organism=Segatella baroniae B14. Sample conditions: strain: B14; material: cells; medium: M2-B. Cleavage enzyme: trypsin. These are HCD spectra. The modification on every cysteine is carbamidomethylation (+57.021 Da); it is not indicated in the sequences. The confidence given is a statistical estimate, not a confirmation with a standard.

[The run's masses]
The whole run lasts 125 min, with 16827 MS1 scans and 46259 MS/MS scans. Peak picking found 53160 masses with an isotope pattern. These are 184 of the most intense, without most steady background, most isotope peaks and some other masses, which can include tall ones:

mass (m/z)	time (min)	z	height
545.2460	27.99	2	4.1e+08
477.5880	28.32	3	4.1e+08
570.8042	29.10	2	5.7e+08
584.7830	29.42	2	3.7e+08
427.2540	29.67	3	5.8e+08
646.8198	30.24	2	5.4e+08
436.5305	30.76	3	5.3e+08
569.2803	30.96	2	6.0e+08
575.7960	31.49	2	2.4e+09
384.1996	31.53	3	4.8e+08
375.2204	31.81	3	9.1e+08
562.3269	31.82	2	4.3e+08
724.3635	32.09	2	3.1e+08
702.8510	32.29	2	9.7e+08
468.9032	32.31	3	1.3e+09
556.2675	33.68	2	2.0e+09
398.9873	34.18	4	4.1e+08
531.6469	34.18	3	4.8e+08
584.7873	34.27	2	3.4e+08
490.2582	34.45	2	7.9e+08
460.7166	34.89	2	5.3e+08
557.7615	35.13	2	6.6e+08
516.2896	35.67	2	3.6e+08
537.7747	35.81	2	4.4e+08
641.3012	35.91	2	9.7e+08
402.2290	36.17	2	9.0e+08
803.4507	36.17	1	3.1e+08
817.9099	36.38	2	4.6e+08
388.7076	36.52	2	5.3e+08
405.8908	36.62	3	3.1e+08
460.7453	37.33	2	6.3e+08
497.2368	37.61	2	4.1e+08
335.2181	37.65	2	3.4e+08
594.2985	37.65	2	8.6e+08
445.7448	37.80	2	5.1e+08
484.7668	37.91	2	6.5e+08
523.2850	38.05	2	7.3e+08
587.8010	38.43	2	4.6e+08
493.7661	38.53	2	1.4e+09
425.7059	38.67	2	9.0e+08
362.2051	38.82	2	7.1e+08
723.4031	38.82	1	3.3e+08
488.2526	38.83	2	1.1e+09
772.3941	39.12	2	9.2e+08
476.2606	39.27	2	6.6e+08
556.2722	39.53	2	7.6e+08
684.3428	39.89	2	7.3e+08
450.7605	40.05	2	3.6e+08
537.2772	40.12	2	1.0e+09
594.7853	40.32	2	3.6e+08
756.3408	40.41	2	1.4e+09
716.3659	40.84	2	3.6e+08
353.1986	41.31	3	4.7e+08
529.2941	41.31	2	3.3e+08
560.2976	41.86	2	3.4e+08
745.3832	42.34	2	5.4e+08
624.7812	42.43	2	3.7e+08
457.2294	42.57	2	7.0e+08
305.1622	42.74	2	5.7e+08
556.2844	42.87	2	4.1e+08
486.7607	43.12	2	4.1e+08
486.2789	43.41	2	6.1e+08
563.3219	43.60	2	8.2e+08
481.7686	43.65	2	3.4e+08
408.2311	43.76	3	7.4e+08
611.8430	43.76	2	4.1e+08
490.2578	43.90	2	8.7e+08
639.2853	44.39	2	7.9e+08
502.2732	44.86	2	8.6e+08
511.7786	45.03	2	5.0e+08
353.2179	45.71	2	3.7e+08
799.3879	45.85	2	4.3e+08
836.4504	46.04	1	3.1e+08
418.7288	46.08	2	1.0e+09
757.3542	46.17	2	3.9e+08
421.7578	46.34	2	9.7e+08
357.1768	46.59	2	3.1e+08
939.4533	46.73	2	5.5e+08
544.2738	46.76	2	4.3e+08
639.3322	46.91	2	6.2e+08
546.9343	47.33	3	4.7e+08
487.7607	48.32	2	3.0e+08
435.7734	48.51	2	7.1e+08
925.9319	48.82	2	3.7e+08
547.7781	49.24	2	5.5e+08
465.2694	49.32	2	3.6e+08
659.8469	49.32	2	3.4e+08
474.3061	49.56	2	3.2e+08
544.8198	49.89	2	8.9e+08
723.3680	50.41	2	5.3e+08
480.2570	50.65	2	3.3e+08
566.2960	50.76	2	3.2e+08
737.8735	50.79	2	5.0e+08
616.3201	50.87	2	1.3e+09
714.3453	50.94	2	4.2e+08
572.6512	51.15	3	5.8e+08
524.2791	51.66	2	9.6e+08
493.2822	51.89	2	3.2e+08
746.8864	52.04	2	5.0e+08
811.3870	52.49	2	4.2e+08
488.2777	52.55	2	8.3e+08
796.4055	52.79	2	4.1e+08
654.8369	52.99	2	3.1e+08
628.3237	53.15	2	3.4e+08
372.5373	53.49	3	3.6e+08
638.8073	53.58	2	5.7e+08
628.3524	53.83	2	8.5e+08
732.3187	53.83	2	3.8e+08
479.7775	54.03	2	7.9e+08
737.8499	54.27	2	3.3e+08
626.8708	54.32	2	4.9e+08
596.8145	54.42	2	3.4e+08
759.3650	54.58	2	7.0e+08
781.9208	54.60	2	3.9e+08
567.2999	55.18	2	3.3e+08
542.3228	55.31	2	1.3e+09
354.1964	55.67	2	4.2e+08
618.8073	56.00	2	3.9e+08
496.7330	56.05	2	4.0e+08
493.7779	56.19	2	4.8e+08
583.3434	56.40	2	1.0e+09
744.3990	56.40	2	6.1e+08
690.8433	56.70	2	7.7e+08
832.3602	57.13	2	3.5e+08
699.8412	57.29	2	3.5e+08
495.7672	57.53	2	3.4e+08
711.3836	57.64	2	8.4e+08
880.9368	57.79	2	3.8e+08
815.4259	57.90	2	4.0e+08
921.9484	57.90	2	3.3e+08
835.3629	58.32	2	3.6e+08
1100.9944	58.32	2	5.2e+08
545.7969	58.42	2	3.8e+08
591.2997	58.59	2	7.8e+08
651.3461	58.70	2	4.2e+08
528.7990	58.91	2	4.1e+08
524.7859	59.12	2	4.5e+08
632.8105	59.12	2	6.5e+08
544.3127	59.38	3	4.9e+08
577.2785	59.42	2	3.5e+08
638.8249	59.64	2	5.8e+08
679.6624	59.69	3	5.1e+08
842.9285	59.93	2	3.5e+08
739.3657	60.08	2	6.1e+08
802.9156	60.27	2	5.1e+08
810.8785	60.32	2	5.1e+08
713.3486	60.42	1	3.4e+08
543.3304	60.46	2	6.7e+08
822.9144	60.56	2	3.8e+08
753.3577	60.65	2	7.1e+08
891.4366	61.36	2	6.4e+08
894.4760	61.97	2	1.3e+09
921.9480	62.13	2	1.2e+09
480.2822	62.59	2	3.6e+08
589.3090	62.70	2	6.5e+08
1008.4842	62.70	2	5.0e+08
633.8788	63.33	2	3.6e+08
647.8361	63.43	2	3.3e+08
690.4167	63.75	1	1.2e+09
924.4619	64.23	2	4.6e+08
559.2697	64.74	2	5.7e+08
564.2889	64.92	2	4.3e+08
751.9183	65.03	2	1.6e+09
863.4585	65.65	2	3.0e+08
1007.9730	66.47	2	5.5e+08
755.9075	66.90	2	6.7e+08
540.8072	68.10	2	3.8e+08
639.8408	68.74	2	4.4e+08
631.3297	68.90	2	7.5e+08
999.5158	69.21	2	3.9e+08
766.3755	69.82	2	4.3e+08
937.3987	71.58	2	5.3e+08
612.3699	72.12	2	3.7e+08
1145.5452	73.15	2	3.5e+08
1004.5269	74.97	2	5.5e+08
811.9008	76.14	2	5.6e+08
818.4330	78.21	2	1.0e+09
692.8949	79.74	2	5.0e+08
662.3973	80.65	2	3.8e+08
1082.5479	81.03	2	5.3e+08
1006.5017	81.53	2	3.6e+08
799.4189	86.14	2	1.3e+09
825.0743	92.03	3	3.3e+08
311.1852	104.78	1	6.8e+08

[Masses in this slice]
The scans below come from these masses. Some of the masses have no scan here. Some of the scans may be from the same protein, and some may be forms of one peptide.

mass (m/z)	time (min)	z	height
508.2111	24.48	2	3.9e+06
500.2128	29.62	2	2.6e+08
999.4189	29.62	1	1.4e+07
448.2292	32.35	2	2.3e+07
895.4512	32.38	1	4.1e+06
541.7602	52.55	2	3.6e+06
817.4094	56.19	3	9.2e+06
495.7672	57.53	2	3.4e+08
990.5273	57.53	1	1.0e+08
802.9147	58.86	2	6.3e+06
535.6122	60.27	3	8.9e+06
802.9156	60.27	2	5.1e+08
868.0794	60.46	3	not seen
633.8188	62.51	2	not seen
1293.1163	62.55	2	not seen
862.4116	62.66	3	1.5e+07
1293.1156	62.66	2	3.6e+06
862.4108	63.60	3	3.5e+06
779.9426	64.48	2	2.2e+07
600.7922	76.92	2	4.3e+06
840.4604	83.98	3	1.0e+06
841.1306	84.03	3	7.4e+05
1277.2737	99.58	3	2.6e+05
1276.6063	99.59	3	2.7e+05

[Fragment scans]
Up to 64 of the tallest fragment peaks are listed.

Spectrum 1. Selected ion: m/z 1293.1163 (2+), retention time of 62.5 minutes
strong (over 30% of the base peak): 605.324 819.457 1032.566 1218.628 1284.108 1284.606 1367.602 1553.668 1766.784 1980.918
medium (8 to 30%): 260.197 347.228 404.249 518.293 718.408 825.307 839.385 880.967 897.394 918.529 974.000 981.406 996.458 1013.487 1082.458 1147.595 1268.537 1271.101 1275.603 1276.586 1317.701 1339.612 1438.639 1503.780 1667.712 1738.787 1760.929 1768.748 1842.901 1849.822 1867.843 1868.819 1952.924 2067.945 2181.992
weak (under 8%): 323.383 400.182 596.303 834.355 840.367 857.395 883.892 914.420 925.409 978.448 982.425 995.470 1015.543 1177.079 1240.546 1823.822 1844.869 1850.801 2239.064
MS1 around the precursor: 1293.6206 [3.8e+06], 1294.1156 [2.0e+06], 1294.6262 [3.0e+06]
Top candidate: MTYNEADRTWVADNVTLSNGSIK [99%]
Protein: Type IV secretion system putative lipoprotein virB7 (PBR_0329, D8DXY0, Segatella baroniae)
Identified fragments: 260.20: y2, 347.23: y3, 404.25: y4, 518.29: y5, 605.32: y6, 718.41: y7, 819.46: y8, 918.53: y9, 1032.57: y10, 1147.60: y11, 1218.63: y12, 1317.70: y13, 1503.78: y14, 1760.93: y16, 880.97: y16 2+, 974.00: y18 2+, 1177.08: y21 2+, 825.31: b7, 981.41: b8, 1082.46: b9, 1268.54: b10, 1367.60: b11, 1438.64: b12, 1553.67: b13, 1667.71: b14, 834.36: b14 2+, 1766.78: b15, 883.89: b15 2+, 1867.84: b16, 1980.92: b17, 2067.95: b18, 2181.99: b19, 1015.54: y10-NH3, 1849.82: b16-H2O, 1850.80: b16-NH3, 925.41: b16-H2O 2+, 1240.55: a10, 1339.61: a11, 1738.79: a15, 1952.92: a17, 1284.11: p-H2O 2+, 1284.61: p-NH3 2+, 400.18: int VADN

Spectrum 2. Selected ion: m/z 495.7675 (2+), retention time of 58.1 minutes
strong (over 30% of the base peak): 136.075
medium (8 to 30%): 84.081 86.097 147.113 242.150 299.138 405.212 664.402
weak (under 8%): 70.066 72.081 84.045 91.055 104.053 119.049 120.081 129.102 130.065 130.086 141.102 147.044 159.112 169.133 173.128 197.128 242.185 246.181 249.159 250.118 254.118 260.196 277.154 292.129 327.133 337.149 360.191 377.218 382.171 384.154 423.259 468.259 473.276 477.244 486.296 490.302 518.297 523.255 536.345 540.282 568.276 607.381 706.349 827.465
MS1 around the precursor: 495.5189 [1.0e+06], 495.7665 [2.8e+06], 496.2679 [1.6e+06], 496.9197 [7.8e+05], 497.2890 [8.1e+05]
Top candidate: YYGALYLK [99%]
Protein: Type IV secretion system putative lipoprotein virB7 (PBR_0329, D8DXY0, Segatella baroniae)
Identified fragments: 147.11: y1, 260.20: y2, 423.26: y3, 536.35: y4, 607.38: y5, 664.40: y6, 827.47: y7, 327.13: b2, 384.15: b3, 568.28: b5, 129.10: y1-H2O, 130.09: y1-NH3, 242.19: y2-H2O, 299.14: a2, 540.28: a5, 242.15: int GAL, 249.16: int LY-CO, 277.15: int LY, 292.13: int YGA, 405.21: int YGAL, 84.08: K-NH3 immonium, 86.10: L/I immonium, 136.08: Y immonium

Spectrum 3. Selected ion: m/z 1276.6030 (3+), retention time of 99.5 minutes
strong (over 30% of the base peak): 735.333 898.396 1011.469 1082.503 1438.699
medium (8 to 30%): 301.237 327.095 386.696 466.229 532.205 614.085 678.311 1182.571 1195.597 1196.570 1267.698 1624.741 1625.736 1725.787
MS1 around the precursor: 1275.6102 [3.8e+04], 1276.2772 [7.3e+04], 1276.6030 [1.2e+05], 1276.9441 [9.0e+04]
Top candidate: ITLDNTFTEFIYEIGENTTWGDALALYGPDFDGK via the M+1 peak [80%]; or ITLDNTFTEFIYEIGEN[Deamidated]TTWGDALALYGPDFDGK [10%]
The extra dalton could be deamidation or an isotope peak.
Protein: Type IV secretion system putative lipoprotein virB7 (PBR_0329, D8DXY0, Segatella baroniae)
Identified fragments (best match): 466.23: y4, 678.31: y6, 735.33: y7, 898.40: y8, 1011.47: y9, 1082.50: y10, 1195.60: y11, 1438.70: y14, 1624.74: y15, 1725.79: y16, 1182.57: b10, 532.21: int PDFDG, 1625.74: y15 isotope

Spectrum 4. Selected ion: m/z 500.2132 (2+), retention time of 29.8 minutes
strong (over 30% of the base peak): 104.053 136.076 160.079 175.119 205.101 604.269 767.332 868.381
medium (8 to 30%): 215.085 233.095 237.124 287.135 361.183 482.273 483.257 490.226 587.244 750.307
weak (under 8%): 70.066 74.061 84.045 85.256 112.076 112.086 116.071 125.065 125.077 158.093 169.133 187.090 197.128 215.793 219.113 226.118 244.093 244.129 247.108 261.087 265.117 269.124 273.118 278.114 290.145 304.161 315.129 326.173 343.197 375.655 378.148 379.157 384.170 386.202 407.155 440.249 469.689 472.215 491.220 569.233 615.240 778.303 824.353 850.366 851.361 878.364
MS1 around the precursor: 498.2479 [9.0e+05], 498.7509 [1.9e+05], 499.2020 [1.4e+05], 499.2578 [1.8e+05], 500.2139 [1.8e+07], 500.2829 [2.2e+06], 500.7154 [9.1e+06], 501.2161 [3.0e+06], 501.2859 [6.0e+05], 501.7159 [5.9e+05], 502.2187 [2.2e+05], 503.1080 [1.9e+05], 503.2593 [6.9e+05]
Top candidate: MTYNEADR [99%]
Protein: Type IV secretion system putative lipoprotein virB7 (PBR_0329, D8DXY0, Segatella baroniae)
Identified fragments: 175.12: y1, 290.15: y2, 361.18: y3, 490.23: y4, 604.27: y5, 767.33: y6, 384.17: y6 2+, 868.38: y7, 233.10: b2, 158.09: y1-NH3, 273.12: y2-NH3, 472.22: y4-H2O, 587.24: y5-NH3, 750.31: y6-NH3, 375.66: y6-NH3 2+, 850.37: y7-H2O, 851.36: y7-NH3, 215.09: b2-H2O, 378.15: b3-H2O, 205.10: a2, 237.12: int TY-CO, 244.09: int NE, 247.11: int TY-H2O, 265.12: int TY, 278.11: int YN, 315.13: int NEA, 407.16: int YNE, 74.06: T immonium, 84.05: E-H2O immonium, 104.05: M immonium, 112.09: R-NH3 immonium, 136.08: Y immonium

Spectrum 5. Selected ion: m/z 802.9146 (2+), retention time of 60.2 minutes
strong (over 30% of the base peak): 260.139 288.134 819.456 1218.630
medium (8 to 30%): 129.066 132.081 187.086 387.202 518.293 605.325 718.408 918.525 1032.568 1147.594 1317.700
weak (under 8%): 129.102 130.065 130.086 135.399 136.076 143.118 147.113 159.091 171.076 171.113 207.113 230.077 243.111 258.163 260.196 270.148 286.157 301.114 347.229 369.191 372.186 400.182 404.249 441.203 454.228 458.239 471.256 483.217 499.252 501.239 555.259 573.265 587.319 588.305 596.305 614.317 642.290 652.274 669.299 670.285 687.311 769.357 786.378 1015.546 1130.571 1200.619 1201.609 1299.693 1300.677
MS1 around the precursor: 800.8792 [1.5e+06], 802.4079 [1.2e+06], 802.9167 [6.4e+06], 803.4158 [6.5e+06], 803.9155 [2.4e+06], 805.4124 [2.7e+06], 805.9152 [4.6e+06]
Compared with scan 1, the neutral mass is about 980.40 Da lighter. Shared peaks include that scan's y6, y7, y8, y9, y10, y11, y12 and y13. Moved by the same mass: scan 1's b10 to 288.13 (b2 here), b11 to 387.20 (b3 here), b12 to 458.24 (b4 here), b13 to 573.27 (b5 here), b14 to 687.31 (b6 here).
Top candidate: TWVADNVTLSNGSIK [99%]
Protein: Type IV secretion system putative lipoprotein virB7 (PBR_0329, D8DXY0, Segatella baroniae)
Identified fragments: 147.11: y1, 260.20: y2, 347.23: y3, 404.25: y4, 518.29: y5, 605.33: y6, 718.41: y7, 819.46: y8, 918.53: y9, 1032.57: y10, 1147.59: y11, 1218.63: y12, 1317.70: y13, 288.13: b2, 387.20: b3, 458.24: b4, 573.27: b5, 687.31: b6, 786.38: b7, 129.10: y1-H2O, 130.09: y1-NH3, 587.32: y6-H2O, 1015.55: y10-NH3, 1130.57: y11-NH3, 1200.62: y12-H2O, 1201.61: y12-NH3, 1299.69: y13-H2O, 1300.68: y13-NH3, 369.19: b3-H2O, 555.26: b5-H2O, 669.30: b6-H2O, 670.29: b6-NH3, 769.36: b7-NH3, 260.14: a2, 143.12: int VA-CO, 171.11: int VA, 230.08: int DN, 286.16: int WV, 301.11: int ADN, 372.19: int LSNG, 400.18: int VADN, 159.09: W immonium

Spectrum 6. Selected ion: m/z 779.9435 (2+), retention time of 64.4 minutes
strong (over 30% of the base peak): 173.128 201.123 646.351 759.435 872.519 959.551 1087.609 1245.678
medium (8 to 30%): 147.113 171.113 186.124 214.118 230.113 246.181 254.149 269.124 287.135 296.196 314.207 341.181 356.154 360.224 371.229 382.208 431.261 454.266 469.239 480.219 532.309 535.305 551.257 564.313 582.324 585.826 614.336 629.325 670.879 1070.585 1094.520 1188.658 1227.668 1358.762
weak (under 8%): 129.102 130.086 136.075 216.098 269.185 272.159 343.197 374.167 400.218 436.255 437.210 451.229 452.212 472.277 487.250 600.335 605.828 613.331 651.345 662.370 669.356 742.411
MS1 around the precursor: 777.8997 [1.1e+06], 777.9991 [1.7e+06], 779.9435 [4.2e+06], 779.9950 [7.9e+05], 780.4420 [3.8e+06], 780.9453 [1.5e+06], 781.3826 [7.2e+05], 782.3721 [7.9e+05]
Top candidate: SLIGTQSILNTANVK [99%]
Protein: Type IV secretion system putative lipoprotein virB7 (PBR_0329, D8DXY0, Segatella baroniae)
Identified fragments: 147.11: y1, 246.18: y2, 360.22: y3, 431.26: y4, 532.31: y5, 646.35: y6, 759.44: y7, 872.52: y8, 959.55: y9, 1087.61: y10, 1188.66: y11, 1245.68: y12, 1358.76: y13, 201.12: b2, 314.21: b3, 371.23: b4, 472.28: b5, 600.34: b6, 129.10: y1-H2O, 130.09: y1-NH3, 343.20: y3-NH3, 629.33: y6-NH3, 742.41: y7-NH3, 1070.59: y10-NH3, 535.31: y10-H2O 2+, 585.83: y11-H2O 2+, 1227.67: y12-H2O, 614.34: y12-H2O 2+, 670.88: y13-H2O 2+, 296.20: b3-H2O, 454.27: b5-H2O, 582.32: b6-H2O, 669.36: b7-H2O, 173.13: a2, 171.11: int IG, 186.12: int NV-CO, 214.12: int NV, 216.10: int QS, 230.11: int TQ, 254.15: int IGT-H2O, 269.12: int GTQ-H2O, 272.16: int IGT, 287.14: int GTQ, 374.17: int GTQS, 400.22: int IGTQ

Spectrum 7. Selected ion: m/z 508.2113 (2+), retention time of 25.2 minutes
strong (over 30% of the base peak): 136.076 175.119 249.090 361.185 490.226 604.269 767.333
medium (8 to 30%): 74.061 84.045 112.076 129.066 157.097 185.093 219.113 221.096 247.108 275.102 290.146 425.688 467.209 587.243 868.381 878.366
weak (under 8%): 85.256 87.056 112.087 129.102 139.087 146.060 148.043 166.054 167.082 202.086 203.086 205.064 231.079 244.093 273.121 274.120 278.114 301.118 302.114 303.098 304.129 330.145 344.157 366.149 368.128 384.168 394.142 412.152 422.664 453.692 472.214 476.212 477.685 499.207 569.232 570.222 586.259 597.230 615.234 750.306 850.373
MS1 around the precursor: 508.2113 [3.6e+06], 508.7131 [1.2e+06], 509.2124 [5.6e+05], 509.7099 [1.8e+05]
Relative to scan 4, the neutral mass is about 16.00 Da heavier. Recurring here: that scan's y1, y2, y3, y4, y5, y6, y6 2+ and y7. Shifted by that mass: that scan's b2 to 249.09.
Top candidate: M[Oxidation]TYNEADR [99%]
Protein: Type IV secretion system putative lipoprotein virB7 (PBR_0329, D8DXY0, Segatella baroniae)
Identified fragments: 175.12: y1, 290.15: y2, 361.19: y3, 490.23: y4, 604.27: y5, 767.33: y6, 384.17: y6 2+, 868.38: y7, 249.09: b2, 412.15: b3, 273.12: y2-NH3, 344.16: y3-NH3, 472.21: y4-H2O, 586.26: y5-H2O, 587.24: y5-NH3, 750.31: y6-NH3, 850.37: y7-H2O, 425.69: y7-H2O 2+, 185.09: b2-CH4SO, 231.08: b2-H2O, 394.14: b3-H2O, 221.10: a2, 476.21: p-CH4SO 2+, 499.21: p-H2O 2+, 244.09: int NE, 278.11: int YN, 74.06: T immonium, 84.05: E-H2O immonium, 87.06: N immonium, 112.09: R-NH3 immonium, 136.08: Y immonium

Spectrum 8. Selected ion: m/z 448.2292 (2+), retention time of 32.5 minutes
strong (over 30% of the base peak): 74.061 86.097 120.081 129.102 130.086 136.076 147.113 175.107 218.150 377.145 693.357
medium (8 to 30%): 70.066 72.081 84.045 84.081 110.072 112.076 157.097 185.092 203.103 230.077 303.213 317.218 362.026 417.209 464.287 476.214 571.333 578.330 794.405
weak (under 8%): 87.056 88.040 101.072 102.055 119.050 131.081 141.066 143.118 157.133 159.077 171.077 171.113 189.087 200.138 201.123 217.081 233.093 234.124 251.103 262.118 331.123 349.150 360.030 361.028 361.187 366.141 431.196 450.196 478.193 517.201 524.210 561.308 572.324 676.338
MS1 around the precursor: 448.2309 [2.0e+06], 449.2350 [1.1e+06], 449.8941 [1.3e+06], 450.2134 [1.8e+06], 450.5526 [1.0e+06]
Top candidate: TTDNFVAK [99%]
Protein: Type IV secretion system putative lipoprotein virB7 (PBR_0329, D8DXY0, Segatella baroniae)
Identified fragments: 147.11: y1, 218.15: y2, 317.22: y3, 464.29: y4, 578.33: y5, 693.36: y6, 794.41: y7, 203.10: b2, 129.10: y1-H2O, 130.09: y1-NH3, 200.14: y2-H2O, 201.12: y2-NH3, 561.31: y5-NH3, 185.09: b2-H2O, 74.06: a1, 175.11: a2, 143.12: int VA-CO, 171.11: int VA, 189.09: int TD-CO, 217.08: int TD, 230.08: int DN, 234.12: int NF-CO, 262.12: int NF, 331.12: int TDN, 361.19: int NFV, 377.15: int DNF, 476.21: int DNFV, 478.19: int TDNF, 72.08: V immonium, 84.08: K-NH3 immonium, 87.06: N immonium, 88.04: D immonium, 120.08: F immonium

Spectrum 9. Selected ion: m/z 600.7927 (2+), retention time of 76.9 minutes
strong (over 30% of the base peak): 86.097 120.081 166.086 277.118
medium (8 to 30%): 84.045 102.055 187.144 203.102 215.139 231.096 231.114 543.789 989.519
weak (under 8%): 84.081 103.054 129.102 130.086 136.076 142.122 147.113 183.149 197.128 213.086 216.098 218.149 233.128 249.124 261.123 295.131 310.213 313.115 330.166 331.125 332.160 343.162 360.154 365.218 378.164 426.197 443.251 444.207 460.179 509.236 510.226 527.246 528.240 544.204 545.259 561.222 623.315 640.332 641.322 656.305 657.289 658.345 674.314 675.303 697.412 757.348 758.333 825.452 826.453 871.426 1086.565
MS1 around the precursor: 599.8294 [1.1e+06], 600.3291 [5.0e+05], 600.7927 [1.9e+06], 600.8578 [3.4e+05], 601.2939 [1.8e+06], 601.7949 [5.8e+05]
Top candidate: ITLDNTFTEF [99%]
Protein: Type IV secretion system putative lipoprotein virB7 (PBR_0329, D8DXY0, Segatella baroniae)
Identified fragments: 166.09: y1, 295.13: y2, 758.33: y6, 215.14: b2, 443.25: b4, 658.35: b6, 277.12: y2-H2O, 378.16: y3-H2O, 197.13: b2-H2O, 310.21: b3-H2O, 640.33: b6-H2O, 641.32: b6-NH3, 187.14: a2, 203.10: int TE-CO, 213.09: int TE-H2O, 216.10: int NT, 231.10: int TE, 231.11: int TF-H2O, 249.12: int TF, 313.12: int DNT-H2O, 330.17: int TLD, 331.13: int DNT, 343.16: int LDN, 444.21: int TLDN, 84.05: E-H2O immonium, 86.10: L/I immonium, 102.06: E immonium, 120.08: F immonium

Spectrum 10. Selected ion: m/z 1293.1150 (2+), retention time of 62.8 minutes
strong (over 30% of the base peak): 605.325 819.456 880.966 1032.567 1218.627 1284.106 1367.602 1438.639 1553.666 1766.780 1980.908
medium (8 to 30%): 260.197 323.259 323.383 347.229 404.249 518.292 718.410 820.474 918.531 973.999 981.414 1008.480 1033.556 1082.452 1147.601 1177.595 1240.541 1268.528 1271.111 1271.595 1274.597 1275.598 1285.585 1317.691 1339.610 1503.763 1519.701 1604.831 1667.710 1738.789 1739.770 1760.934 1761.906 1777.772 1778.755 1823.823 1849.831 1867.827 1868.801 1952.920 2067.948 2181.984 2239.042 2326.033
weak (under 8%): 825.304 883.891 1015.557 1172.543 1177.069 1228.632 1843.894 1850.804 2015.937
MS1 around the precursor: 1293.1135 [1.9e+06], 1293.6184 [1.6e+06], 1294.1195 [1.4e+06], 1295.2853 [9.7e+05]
Same precursor as scan 1 and at about the same time. Recurring here: scan 1's y11, y12, y13, y14, y16, y16 2+, y18 2+ and y21 2+.
Top candidate: MTYNEADRTWVADNVTLSNGSIK [99%]
Protein: Type IV secretion system putative lipoprotein virB7 (PBR_0329, D8DXY0, Segatella baroniae)
Identified fragments: 260.20: y2, 347.23: y3, 404.25: y4, 518.29: y5, 605.33: y6, 718.41: y7, 819.46: y8, 918.53: y9, 1032.57: y10, 1147.60: y11, 1218.63: y12, 1317.69: y13, 1503.76: y14, 1604.83: y15, 1760.93: y16, 880.97: y16 2+, 974.00: y18 2+, 1177.07: y21 2+, 825.30: b7, 981.41: b8, 1082.45: b9, 1268.53: b10, 1367.60: b11, 1438.64: b12, 1553.67: b13, 1667.71: b14, 1766.78: b15, 883.89: b15 2+, 1867.83: b16, 1980.91: b17, 2067.95: b18, 2181.98: b19, 2326.03: b21, 1849.83: b16-H2O, 1850.80: b16-NH3, 1240.54: a10, 1339.61: a11, 1738.79: a15, 1952.92: a17, 1284.11: p-H2O 2+

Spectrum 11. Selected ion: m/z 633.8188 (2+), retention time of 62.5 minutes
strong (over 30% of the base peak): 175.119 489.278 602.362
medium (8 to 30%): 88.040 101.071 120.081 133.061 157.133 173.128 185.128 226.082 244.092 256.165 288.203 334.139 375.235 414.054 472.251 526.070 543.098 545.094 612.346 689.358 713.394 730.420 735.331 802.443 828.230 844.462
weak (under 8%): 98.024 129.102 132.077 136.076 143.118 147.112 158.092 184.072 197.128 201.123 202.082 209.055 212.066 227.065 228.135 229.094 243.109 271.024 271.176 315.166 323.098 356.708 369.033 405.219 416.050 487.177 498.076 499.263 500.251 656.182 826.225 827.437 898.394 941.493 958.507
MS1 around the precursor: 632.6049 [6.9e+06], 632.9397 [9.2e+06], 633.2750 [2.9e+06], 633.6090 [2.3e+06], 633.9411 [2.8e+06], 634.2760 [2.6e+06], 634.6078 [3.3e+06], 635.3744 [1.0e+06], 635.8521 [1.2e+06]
Top candidate: ALALYGPDFDGK [70%]
Protein: Type IV secretion system putative lipoprotein virB7 (PBR_0329, D8DXY0, Segatella baroniae), if the peptide is right
Identified fragments: 147.11: y1, 735.33: y7, 898.39: y8, 185.13: b2, 256.17: b3, 129.10: y1-H2O, 157.13: a2, 88.04: D immonium, 120.08: F immonium, 136.08: Y immonium

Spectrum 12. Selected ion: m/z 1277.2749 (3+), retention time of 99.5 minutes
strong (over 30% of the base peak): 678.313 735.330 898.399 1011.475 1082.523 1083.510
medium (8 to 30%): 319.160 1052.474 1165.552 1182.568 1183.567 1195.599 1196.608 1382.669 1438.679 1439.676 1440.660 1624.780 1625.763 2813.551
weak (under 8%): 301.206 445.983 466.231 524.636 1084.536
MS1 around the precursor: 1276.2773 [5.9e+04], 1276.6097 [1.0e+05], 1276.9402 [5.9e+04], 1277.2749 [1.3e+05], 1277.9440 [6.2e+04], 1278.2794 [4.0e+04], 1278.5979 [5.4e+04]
Top candidate: ITLDNTFTEFIYEIGENTTWGDALALYGPDFDGK via the M+3 peak [85%]
Protein: Type IV secretion system putative lipoprotein virB7 (PBR_0329, D8DXY0, Segatella baroniae)
Identified fragments: 319.16: y3, 466.23: y4, 678.31: y6, 735.33: y7, 898.40: y8, 1011.48: y9, 1082.52: y10, 1195.60: y11, 1438.68: y14, 1624.78: y15, 1182.57: b10, 1165.55: b10-NH3, 1183.57: b10 isotope, 1196.61: y11 isotope, 1439.68: y14 isotope

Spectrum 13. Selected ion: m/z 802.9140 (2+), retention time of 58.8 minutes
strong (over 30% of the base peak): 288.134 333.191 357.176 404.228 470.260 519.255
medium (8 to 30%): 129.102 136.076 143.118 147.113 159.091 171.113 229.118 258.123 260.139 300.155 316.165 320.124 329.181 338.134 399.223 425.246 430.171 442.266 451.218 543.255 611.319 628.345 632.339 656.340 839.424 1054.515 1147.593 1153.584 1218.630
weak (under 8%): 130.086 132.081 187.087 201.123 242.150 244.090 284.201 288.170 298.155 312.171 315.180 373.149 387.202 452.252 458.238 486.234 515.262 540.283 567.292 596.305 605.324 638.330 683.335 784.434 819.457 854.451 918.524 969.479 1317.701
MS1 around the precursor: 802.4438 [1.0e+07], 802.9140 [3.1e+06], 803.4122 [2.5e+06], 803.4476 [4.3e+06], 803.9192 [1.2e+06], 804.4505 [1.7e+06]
The same precursor as scan 5. The peaks in common include that scan's b4, y1, y6, y8, y9, y11, y12 and y13.
Top candidate: TWVADNVTLSNGSIK [90%]
Protein: Type IV secretion system putative lipoprotein virB7 (PBR_0329, D8DXY0, Segatella baroniae)
Identified fragments: 147.11: y1, 605.32: y6, 819.46: y8, 918.52: y9, 1147.59: y11, 1218.63: y12, 1317.70: y13, 288.13: b2, 387.20: b3, 458.24: b4, 129.10: y1-H2O, 130.09: y1-NH3, 260.14: a2, 159.09: W immonium

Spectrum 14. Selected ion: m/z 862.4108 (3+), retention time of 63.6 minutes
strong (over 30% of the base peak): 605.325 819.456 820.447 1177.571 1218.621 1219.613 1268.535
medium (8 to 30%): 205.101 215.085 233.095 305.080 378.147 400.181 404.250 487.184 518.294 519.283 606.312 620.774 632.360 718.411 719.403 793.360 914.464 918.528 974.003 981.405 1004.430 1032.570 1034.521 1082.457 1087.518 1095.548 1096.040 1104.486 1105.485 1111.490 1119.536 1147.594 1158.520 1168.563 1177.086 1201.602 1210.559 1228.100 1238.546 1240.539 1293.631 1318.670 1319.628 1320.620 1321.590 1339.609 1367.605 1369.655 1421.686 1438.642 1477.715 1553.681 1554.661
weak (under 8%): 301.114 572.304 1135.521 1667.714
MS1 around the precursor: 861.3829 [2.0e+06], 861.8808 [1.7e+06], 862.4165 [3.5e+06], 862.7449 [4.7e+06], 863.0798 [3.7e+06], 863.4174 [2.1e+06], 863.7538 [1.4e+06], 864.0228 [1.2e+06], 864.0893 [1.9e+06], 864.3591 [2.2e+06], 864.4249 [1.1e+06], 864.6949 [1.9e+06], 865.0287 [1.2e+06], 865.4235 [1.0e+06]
The same neutral mass as scan 10, in a different charge state. Recurring here: that scan's y7, y8, y9, y10, y11, y12, y18 2+ and y21 2+.
Top candidate: MTYNEADRTWVADNVTLSNGSIK [99%]
Protein: Type IV secretion system putative lipoprotein virB7 (PBR_0329, D8DXY0, Segatella baroniae)
Identified fragments: 404.25: y4, 518.29: y5, 605.33: y6, 718.41: y7, 819.46: y8, 918.53: y9, 1032.57: y10, 1147.59: y11, 1218.62: y12, 974.00: y18 2+, 1095.55: y20 2+, 1177.09: y21 2+, 233.10: b2, 981.41: b8, 1082.46: b9, 1268.54: b10, 1367.61: b11, 1438.64: b12, 1553.68: b13, 1667.71: b14, 1201.60: y12-NH3, 1168.56: y21-NH3 2+, 215.09: b2-H2O, 378.15: b3-H2O, 1111.49: b20-NH3 2+, 205.10: a2, 1240.54: a10, 1339.61: a11, 301.11: int ADN, 400.18: int VADN

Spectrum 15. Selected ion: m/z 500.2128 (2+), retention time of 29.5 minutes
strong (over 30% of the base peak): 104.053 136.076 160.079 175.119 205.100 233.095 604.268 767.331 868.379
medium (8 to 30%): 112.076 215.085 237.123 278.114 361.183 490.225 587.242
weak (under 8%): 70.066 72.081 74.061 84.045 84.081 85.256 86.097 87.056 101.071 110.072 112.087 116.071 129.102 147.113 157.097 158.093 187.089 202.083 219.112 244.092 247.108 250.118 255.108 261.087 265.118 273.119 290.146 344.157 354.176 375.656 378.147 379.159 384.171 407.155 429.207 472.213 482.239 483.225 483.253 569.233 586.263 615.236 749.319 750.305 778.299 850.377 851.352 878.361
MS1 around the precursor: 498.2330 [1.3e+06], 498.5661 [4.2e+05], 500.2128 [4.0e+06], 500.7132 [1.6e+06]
The same precursor as scan 4 and at about the same time. Shared peaks include scan 4's y1, y2, y3, y4, y5, y6, y6 2+ and y7.
Top candidate: MTYNEADR [99%]
Protein: Type IV secretion system putative lipoprotein virB7 (PBR_0329, D8DXY0, Segatella baroniae)
Identified fragments: 175.12: y1, 290.15: y2, 361.18: y3, 490.23: y4, 604.27: y5, 767.33: y6, 384.17: y6 2+, 868.38: y7, 233.10: b2, 158.09: y1-NH3, 273.12: y2-NH3, 344.16: y3-NH3, 472.21: y4-H2O, 586.26: y5-H2O, 587.24: y5-NH3, 749.32: y6-H2O, 750.31: y6-NH3, 375.66: y6-NH3 2+, 851.35: y7-NH3, 215.09: b2-H2O, 378.15: b3-H2O, 205.10: a2, 237.12: int TY-CO, 244.09: int NE, 247.11: int TY-H2O, 250.12: int YN-CO, 265.12: int TY, 278.11: int YN, 379.16: int TYN, 407.16: int YNE, 74.06: T immonium, 84.05: E-H2O immonium, 87.06: N immonium, 104.05: M immonium, 112.09: R-NH3 immonium, 136.08: Y immonium

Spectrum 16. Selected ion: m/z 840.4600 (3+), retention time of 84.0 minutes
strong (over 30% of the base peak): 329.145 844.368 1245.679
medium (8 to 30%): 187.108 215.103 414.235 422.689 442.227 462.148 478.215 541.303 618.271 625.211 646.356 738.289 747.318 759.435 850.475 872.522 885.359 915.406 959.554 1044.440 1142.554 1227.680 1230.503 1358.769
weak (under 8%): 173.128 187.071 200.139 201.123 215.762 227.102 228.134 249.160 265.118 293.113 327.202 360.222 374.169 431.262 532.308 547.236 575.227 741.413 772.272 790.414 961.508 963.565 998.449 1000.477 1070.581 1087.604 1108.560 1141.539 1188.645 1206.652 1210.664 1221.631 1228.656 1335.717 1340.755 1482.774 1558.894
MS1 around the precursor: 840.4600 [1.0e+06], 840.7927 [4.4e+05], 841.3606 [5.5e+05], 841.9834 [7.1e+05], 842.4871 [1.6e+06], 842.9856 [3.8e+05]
Relative to scan 6, the neutral mass is about 960.49 Da heavier. Recurring here: that scan's y6, y7, y8, y9, y10, y11, y12 and y13.
Top candidate: DVNIVVTGYSLIGTQSILNTANVK [99%]
Protein: Type IV secretion system putative lipoprotein virB7 (PBR_0329, D8DXY0, Segatella baroniae)
Identified fragments: 360.22: y3, 431.26: y4, 532.31: y5, 646.36: y6, 759.44: y7, 872.52: y8, 959.55: y9, 1087.60: y10, 1188.65: y11, 1245.68: y12, 1358.77: y13, 1558.89: y15, 215.10: b2, 329.15: b3, 442.23: b4, 541.30: b5, 741.41: b7, 961.51: b9, 414.24: y4-NH3, 1070.58: y10-NH3, 1227.68: y12-H2O, 1228.66: y12-NH3, 1340.76: y13-H2O, 187.11: a2, 173.13: int VT-CO, 200.14: int NI-CO, 201.12: int VT, 228.13: int NI, 327.20: int VNI, 374.17: int GTQS

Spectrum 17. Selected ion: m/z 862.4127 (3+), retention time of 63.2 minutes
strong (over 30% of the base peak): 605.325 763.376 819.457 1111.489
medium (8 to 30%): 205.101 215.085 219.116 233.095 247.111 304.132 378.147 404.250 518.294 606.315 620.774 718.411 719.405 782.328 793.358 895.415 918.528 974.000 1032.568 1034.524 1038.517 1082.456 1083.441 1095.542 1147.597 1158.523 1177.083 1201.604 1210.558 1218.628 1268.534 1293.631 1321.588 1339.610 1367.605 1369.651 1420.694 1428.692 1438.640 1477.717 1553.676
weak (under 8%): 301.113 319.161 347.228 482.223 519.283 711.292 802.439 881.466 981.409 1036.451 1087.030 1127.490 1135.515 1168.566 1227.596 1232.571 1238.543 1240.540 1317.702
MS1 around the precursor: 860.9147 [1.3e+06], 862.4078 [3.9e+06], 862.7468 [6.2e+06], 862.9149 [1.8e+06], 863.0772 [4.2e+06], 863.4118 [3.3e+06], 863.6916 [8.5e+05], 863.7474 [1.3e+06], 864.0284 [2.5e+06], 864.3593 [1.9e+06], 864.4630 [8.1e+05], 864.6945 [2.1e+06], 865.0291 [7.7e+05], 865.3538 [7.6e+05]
The same neutral mass as scan 10, at another charge and at about the same time. Recurring here: scan 10's y8, y9, y10, y11, y12, y13, y18 2+ and y21 2+.
Top candidate: MTYNEADRTWVADNVTLSNGSIK [99%]
Protein: Type IV secretion system putative lipoprotein virB7 (PBR_0329, D8DXY0, Segatella baroniae)
Identified fragments: 347.23: y3, 404.25: y4, 518.29: y5, 605.33: y6, 718.41: y7, 819.46: y8, 918.53: y9, 1032.57: y10, 1147.60: y11, 1218.63: y12, 1317.70: y13, 974.00: y18 2+, 1038.52: y19 2+, 1095.54: y20 2+, 1177.08: y21 2+, 1227.60: y22 2+, 233.10: b2, 981.41: b8, 1082.46: b9, 1268.53: b10, 1367.61: b11, 1438.64: b12, 1553.68: b13, 1201.60: y12-NH3, 1087.03: y20-NH3 2+, 1168.57: y21-NH3 2+, 215.09: b2-H2O, 378.15: b3-H2O, 1111.49: b20-NH3 2+, 205.10: a2, 1240.54: a10, 1339.61: a11, 301.11: int ADN

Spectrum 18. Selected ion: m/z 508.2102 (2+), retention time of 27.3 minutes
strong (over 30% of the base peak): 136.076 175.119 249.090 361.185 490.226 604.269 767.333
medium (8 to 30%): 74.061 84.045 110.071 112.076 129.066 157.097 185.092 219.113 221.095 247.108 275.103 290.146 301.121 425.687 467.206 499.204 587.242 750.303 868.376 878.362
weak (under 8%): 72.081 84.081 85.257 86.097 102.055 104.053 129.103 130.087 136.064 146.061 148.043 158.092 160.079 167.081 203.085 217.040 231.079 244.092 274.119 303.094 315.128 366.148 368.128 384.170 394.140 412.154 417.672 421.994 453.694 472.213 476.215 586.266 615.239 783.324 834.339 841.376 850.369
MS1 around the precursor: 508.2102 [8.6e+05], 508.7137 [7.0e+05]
The same precursor as scan 7, but 2 min later. Shared peaks include that scan's y1, y2, y3, y4, y5, y6, y6 2+ and y7.
Top candidate: M[Oxidation]TYNEADR [99%]
Protein: Type IV secretion system putative lipoprotein virB7 (PBR_0329, D8DXY0, Segatella baroniae)
Identified fragments: 175.12: y1, 290.15: y2, 361.19: y3, 490.23: y4, 604.27: y5, 767.33: y6, 384.17: y6 2+, 868.38: y7, 249.09: b2, 412.15: b3, 158.09: y1-NH3, 472.21: y4-H2O, 587.24: y5-NH3, 750.30: y6-NH3, 850.37: y7-H2O, 425.69: y7-H2O 2+, 185.09: b2-CH4SO, 231.08: b2-H2O, 394.14: b3-H2O, 221.10: a2, 476.22: p-CH4SO 2+, 499.20: p-H2O 2+, 244.09: int NE, 315.13: int NEA, 74.06: T immonium, 84.05: E-H2O immonium, 102.06: E immonium, 104.05: M immonium, 136.08: Y immonium

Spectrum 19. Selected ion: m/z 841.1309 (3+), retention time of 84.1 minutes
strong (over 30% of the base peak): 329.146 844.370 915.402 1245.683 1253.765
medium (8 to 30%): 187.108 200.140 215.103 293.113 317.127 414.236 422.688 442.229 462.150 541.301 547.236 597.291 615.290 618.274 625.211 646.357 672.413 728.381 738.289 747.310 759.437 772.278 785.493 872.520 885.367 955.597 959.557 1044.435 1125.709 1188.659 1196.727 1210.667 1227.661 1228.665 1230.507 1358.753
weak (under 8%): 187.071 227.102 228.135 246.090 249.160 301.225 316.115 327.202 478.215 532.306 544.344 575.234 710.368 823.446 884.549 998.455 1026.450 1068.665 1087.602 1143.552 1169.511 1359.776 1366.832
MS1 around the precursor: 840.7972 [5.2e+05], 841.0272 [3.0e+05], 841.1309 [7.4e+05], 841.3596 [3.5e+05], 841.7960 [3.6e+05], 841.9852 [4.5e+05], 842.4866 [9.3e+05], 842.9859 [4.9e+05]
Top candidate: DVNIVVTGYSLIGTQSILNTANVK via the M+2 peak [99%]
Protein: Type IV secretion system putative lipoprotein virB7 (PBR_0329, D8DXY0, Segatella baroniae)
Identified fragments: 532.31: y5, 646.36: y6, 759.44: y7, 872.52: y8, 959.56: y9, 1087.60: y10, 1188.66: y11, 1245.68: y12, 1358.75: y13, 215.10: b2, 329.15: b3, 442.23: b4, 541.30: b5, 414.24: y4-NH3, 1227.66: y12-H2O, 1228.67: y12-NH3, 187.11: a2, 327.20: int VNI

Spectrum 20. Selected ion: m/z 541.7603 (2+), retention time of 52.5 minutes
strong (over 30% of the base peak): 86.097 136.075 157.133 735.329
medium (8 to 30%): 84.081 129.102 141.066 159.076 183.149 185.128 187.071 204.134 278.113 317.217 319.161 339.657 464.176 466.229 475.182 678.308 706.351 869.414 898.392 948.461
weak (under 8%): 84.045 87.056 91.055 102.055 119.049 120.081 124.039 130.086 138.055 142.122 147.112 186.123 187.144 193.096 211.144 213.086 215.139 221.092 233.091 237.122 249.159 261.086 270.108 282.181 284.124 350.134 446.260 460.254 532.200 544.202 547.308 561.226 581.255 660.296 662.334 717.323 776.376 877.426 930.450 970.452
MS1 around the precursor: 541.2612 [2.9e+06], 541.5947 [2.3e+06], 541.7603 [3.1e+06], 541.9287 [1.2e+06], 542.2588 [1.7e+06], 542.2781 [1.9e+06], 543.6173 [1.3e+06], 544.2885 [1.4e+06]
Top candidate: ALYGPDFDGK [99%]
Protein: Type IV secretion system putative lipoprotein virB7 (PBR_0329, D8DXY0, Segatella baroniae)
Identified fragments: 147.11: y1, 204.13: y2, 319.16: y3, 466.23: y4, 581.26: y5, 678.31: y6, 339.66: y6 2+, 735.33: y7, 898.39: y8, 185.13: b2, 129.10: y1-H2O, 130.09: y1-NH3, 186.12: y2-H2O, 660.30: y6-H2O, 717.32: y7-H2O, 157.13: a2, 193.10: int YG-CO, 213.09: int PD, 221.09: int YG, 270.11: int GPD, 475.18: int PDFD, 532.20: int PDFDG, 84.08: K-NH3 immonium, 86.10: L/I immonium, 120.08: F immonium, 136.08: Y immonium

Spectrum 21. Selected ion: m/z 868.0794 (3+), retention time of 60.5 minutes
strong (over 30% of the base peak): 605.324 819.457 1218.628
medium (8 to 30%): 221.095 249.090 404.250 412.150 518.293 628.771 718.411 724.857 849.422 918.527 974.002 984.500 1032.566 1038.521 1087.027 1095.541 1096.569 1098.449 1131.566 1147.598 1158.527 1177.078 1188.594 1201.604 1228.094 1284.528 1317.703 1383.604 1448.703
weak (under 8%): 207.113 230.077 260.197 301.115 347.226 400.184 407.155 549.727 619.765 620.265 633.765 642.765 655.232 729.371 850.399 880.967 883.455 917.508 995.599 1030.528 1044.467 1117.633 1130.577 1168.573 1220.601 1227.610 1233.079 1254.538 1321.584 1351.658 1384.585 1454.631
Top candidate: M[Oxidation]TYNEADRTWVADNVTLSNGSIK via the M+1 peak [99%]
Protein: Type IV secretion system putative lipoprotein virB7 (PBR_0329, D8DXY0, Segatella baroniae)
Identified fragments: 260.20: y2, 347.23: y3, 404.25: y4, 518.29: y5, 605.32: y6, 718.41: y7, 819.46: y8, 918.53: y9, 1032.57: y10, 1147.60: y11, 1218.63: y12, 1317.70: y13, 880.97: y16 2+, 974.00: y18 2+, 1038.52: y19 2+, 1095.54: y20 2+, 1177.08: y21 2+, 1227.61: y22 2+, 249.09: b2, 412.15: b3, 655.23: b5, 1098.45: b9, 549.73: b9 2+, 1284.53: b10, 642.77: b10 2+, 1383.60: b11, 1454.63: b12, 1130.58: y11-NH3, 1201.60: y12-NH3, 1087.03: y20-NH3 2+, 1168.57: y21-NH3 2+, 633.77: b10-H2O 2+, 221.10: a2, 230.08: int DN, 301.12: int ADN, 400.18: int VADN, 407.16: int YNE

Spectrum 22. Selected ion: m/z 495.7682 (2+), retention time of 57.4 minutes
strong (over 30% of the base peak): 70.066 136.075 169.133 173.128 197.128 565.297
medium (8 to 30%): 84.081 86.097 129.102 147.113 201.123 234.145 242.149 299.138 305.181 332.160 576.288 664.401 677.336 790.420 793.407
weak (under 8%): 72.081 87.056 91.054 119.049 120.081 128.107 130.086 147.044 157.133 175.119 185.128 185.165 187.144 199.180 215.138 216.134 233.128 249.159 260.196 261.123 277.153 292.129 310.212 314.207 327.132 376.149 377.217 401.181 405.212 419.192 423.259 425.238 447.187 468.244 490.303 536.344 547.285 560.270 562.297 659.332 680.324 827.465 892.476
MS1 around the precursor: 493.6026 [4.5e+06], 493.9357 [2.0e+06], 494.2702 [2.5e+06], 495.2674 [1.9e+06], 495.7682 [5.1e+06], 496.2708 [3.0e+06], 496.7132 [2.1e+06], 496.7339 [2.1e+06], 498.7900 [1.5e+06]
Same precursor as scan 2. Shared peaks include that scan's b2, y1, y2, y3, y4, y6 and y7.
Top candidate: YYGALYLK [99%]
Protein: Type IV secretion system putative lipoprotein virB7 (PBR_0329, D8DXY0, Segatella baroniae)
Identified fragments: 147.11: y1, 260.20: y2, 423.26: y3, 536.34: y4, 664.40: y6, 827.47: y7, 327.13: b2, 129.10: y1-H2O, 130.09: y1-NH3, 299.14: a2, 242.15: int GAL, 292.13: int YGA, 405.21: int YGAL, 84.08: K-NH3 immonium, 86.10: L/I immonium, 136.08: Y immonium

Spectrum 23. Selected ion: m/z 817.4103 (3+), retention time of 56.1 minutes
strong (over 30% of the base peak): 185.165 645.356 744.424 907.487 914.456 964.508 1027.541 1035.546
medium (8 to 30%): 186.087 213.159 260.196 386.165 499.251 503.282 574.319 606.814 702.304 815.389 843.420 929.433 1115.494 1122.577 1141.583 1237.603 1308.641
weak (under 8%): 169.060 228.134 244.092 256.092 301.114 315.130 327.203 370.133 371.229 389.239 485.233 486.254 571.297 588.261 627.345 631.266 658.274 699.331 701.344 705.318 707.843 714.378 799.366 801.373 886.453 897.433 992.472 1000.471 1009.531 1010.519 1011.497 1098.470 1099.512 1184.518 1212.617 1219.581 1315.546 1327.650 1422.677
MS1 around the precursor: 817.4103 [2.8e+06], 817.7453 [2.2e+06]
Top candidate: LVNGDKSEAINADSAGYVAANELK via the M+1 peak [99%]
Protein: Type IV secretion system putative lipoprotein virB7 (PBR_0329, D8DXY0, Segatella baroniae)
Identified fragments: 260.20: y2, 389.24: y3, 503.28: y4, 574.32: y5, 645.36: y6, 744.42: y7, 907.49: y8, 964.51: y9, 1035.55: y10, 1122.58: y11, 1237.60: y12, 1308.64: y13, 1422.68: y14, 213.16: b2, 327.20: b3, 499.25: b5, 627.35: b6, 714.38: b7, 843.42: b8, 914.46: b9, 1027.54: b10, 1141.58: b11, 571.30: b11 2+, 1212.62: b12, 606.81: b12 2+, 1327.65: b13, 707.84: b14 2+, 371.23: y3-H2O, 486.25: y4-NH3, 897.43: b9-NH3, 1009.53: b10-H2O, 1010.52: b10-NH3, 699.33: b14-NH3 2+, 185.17: a2, 186.09: int NA, 228.13: int IN, 244.09: int NE, 301.11: int NAD, 315.13: int ANE, 386.17: int VNGD

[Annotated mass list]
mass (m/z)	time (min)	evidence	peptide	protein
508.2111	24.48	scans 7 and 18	M[Oxidation]TYNEADR	Type IV secretion system putative lipoprotein virB7 (D8DXY0)
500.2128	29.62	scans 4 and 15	MTYNEADR	Type IV secretion system putative lipoprotein virB7 (D8DXY0)
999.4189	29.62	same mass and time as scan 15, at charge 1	MTYNEADR	Type IV secretion system putative lipoprotein virB7 (D8DXY0)
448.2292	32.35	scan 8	TTDNFVAK	Type IV secretion system putative lipoprotein virB7 (D8DXY0)
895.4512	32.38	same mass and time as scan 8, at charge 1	TTDNFVAK	Type IV secretion system putative lipoprotein virB7 (D8DXY0)
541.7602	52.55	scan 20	ALYGPDFDGK	Type IV secretion system putative lipoprotein virB7 (D8DXY0)
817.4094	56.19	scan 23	LVNGDKSEAINADSAGYVAANELK via the M+1 peak	Type IV secretion system putative lipoprotein virB7 (D8DXY0)
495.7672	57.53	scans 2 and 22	YYGALYLK	Type IV secretion system putative lipoprotein virB7 (D8DXY0)
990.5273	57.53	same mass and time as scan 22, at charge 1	YYGALYLK	Type IV secretion system putative lipoprotein virB7 (D8DXY0)
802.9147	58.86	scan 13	TWVADNVTLSNGSIK	Type IV secretion system putative lipoprotein virB7 (D8DXY0)
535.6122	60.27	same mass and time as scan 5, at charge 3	TWVADNVTLSNGSIK	Type IV secretion system putative lipoprotein virB7 (D8DXY0)
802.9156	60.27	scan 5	TWVADNVTLSNGSIK	Type IV secretion system putative lipoprotein virB7 (D8DXY0)
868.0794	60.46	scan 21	M[Oxidation]TYNEADRTWVADNVTLSNGSIK via the M+1 peak	Type IV secretion system putative lipoprotein virB7 (D8DXY0)
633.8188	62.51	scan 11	ALALYGPDFDGK (uncertain)	Type IV secretion system putative lipoprotein virB7 (D8DXY0), if the peptide is right
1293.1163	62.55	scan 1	MTYNEADRTWVADNVTLSNGSIK	Type IV secretion system putative lipoprotein virB7 (D8DXY0)
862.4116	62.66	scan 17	MTYNEADRTWVADNVTLSNGSIK	Type IV secretion system putative lipoprotein virB7 (D8DXY0)
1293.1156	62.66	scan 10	MTYNEADRTWVADNVTLSNGSIK	Type IV secretion system putative lipoprotein virB7 (D8DXY0)
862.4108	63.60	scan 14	MTYNEADRTWVADNVTLSNGSIK	Type IV secretion system putative lipoprotein virB7 (D8DXY0)
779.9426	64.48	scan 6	SLIGTQSILNTANVK	Type IV secretion system putative lipoprotein virB7 (D8DXY0)
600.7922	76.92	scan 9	ITLDNTFTEF	Type IV secretion system putative lipoprotein virB7 (D8DXY0)
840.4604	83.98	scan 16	DVNIVVTGYSLIGTQSILNTANVK	Type IV secretion system putative lipoprotein virB7 (D8DXY0)
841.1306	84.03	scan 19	DVNIVVTGYSLIGTQSILNTANVK via the M+2 peak	Type IV secretion system putative lipoprotein virB7 (D8DXY0)
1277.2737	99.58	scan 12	ITLDNTFTEFIYEIGENTTWGDALALYGPDFDGK via the M+3 peak	Type IV secretion system putative lipoprotein virB7 (D8DXY0)
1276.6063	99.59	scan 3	ITLDNTFTEFIYEIGENTTWGDALALYGPDFDGK via the M+1 peak (uncertain)	Type IV secretion system putative lipoprotein virB7 (D8DXY0)

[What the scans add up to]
- Scans 1, 2, 3, 4, 5, 6, 7, 8, 9, 10, 12, 13, 14, 15, 16, 17, 18, 19, 20, 21, 22 and 23: 11 peptides of Type IV secretion system putative lipoprotein virB7 (PBR_0329, D8DXY0, Segatella baroniae). These scans cover residues 71-102, 117-140, 143-184 and 262-284 of its 339 residues. Scan 11 may belong here too.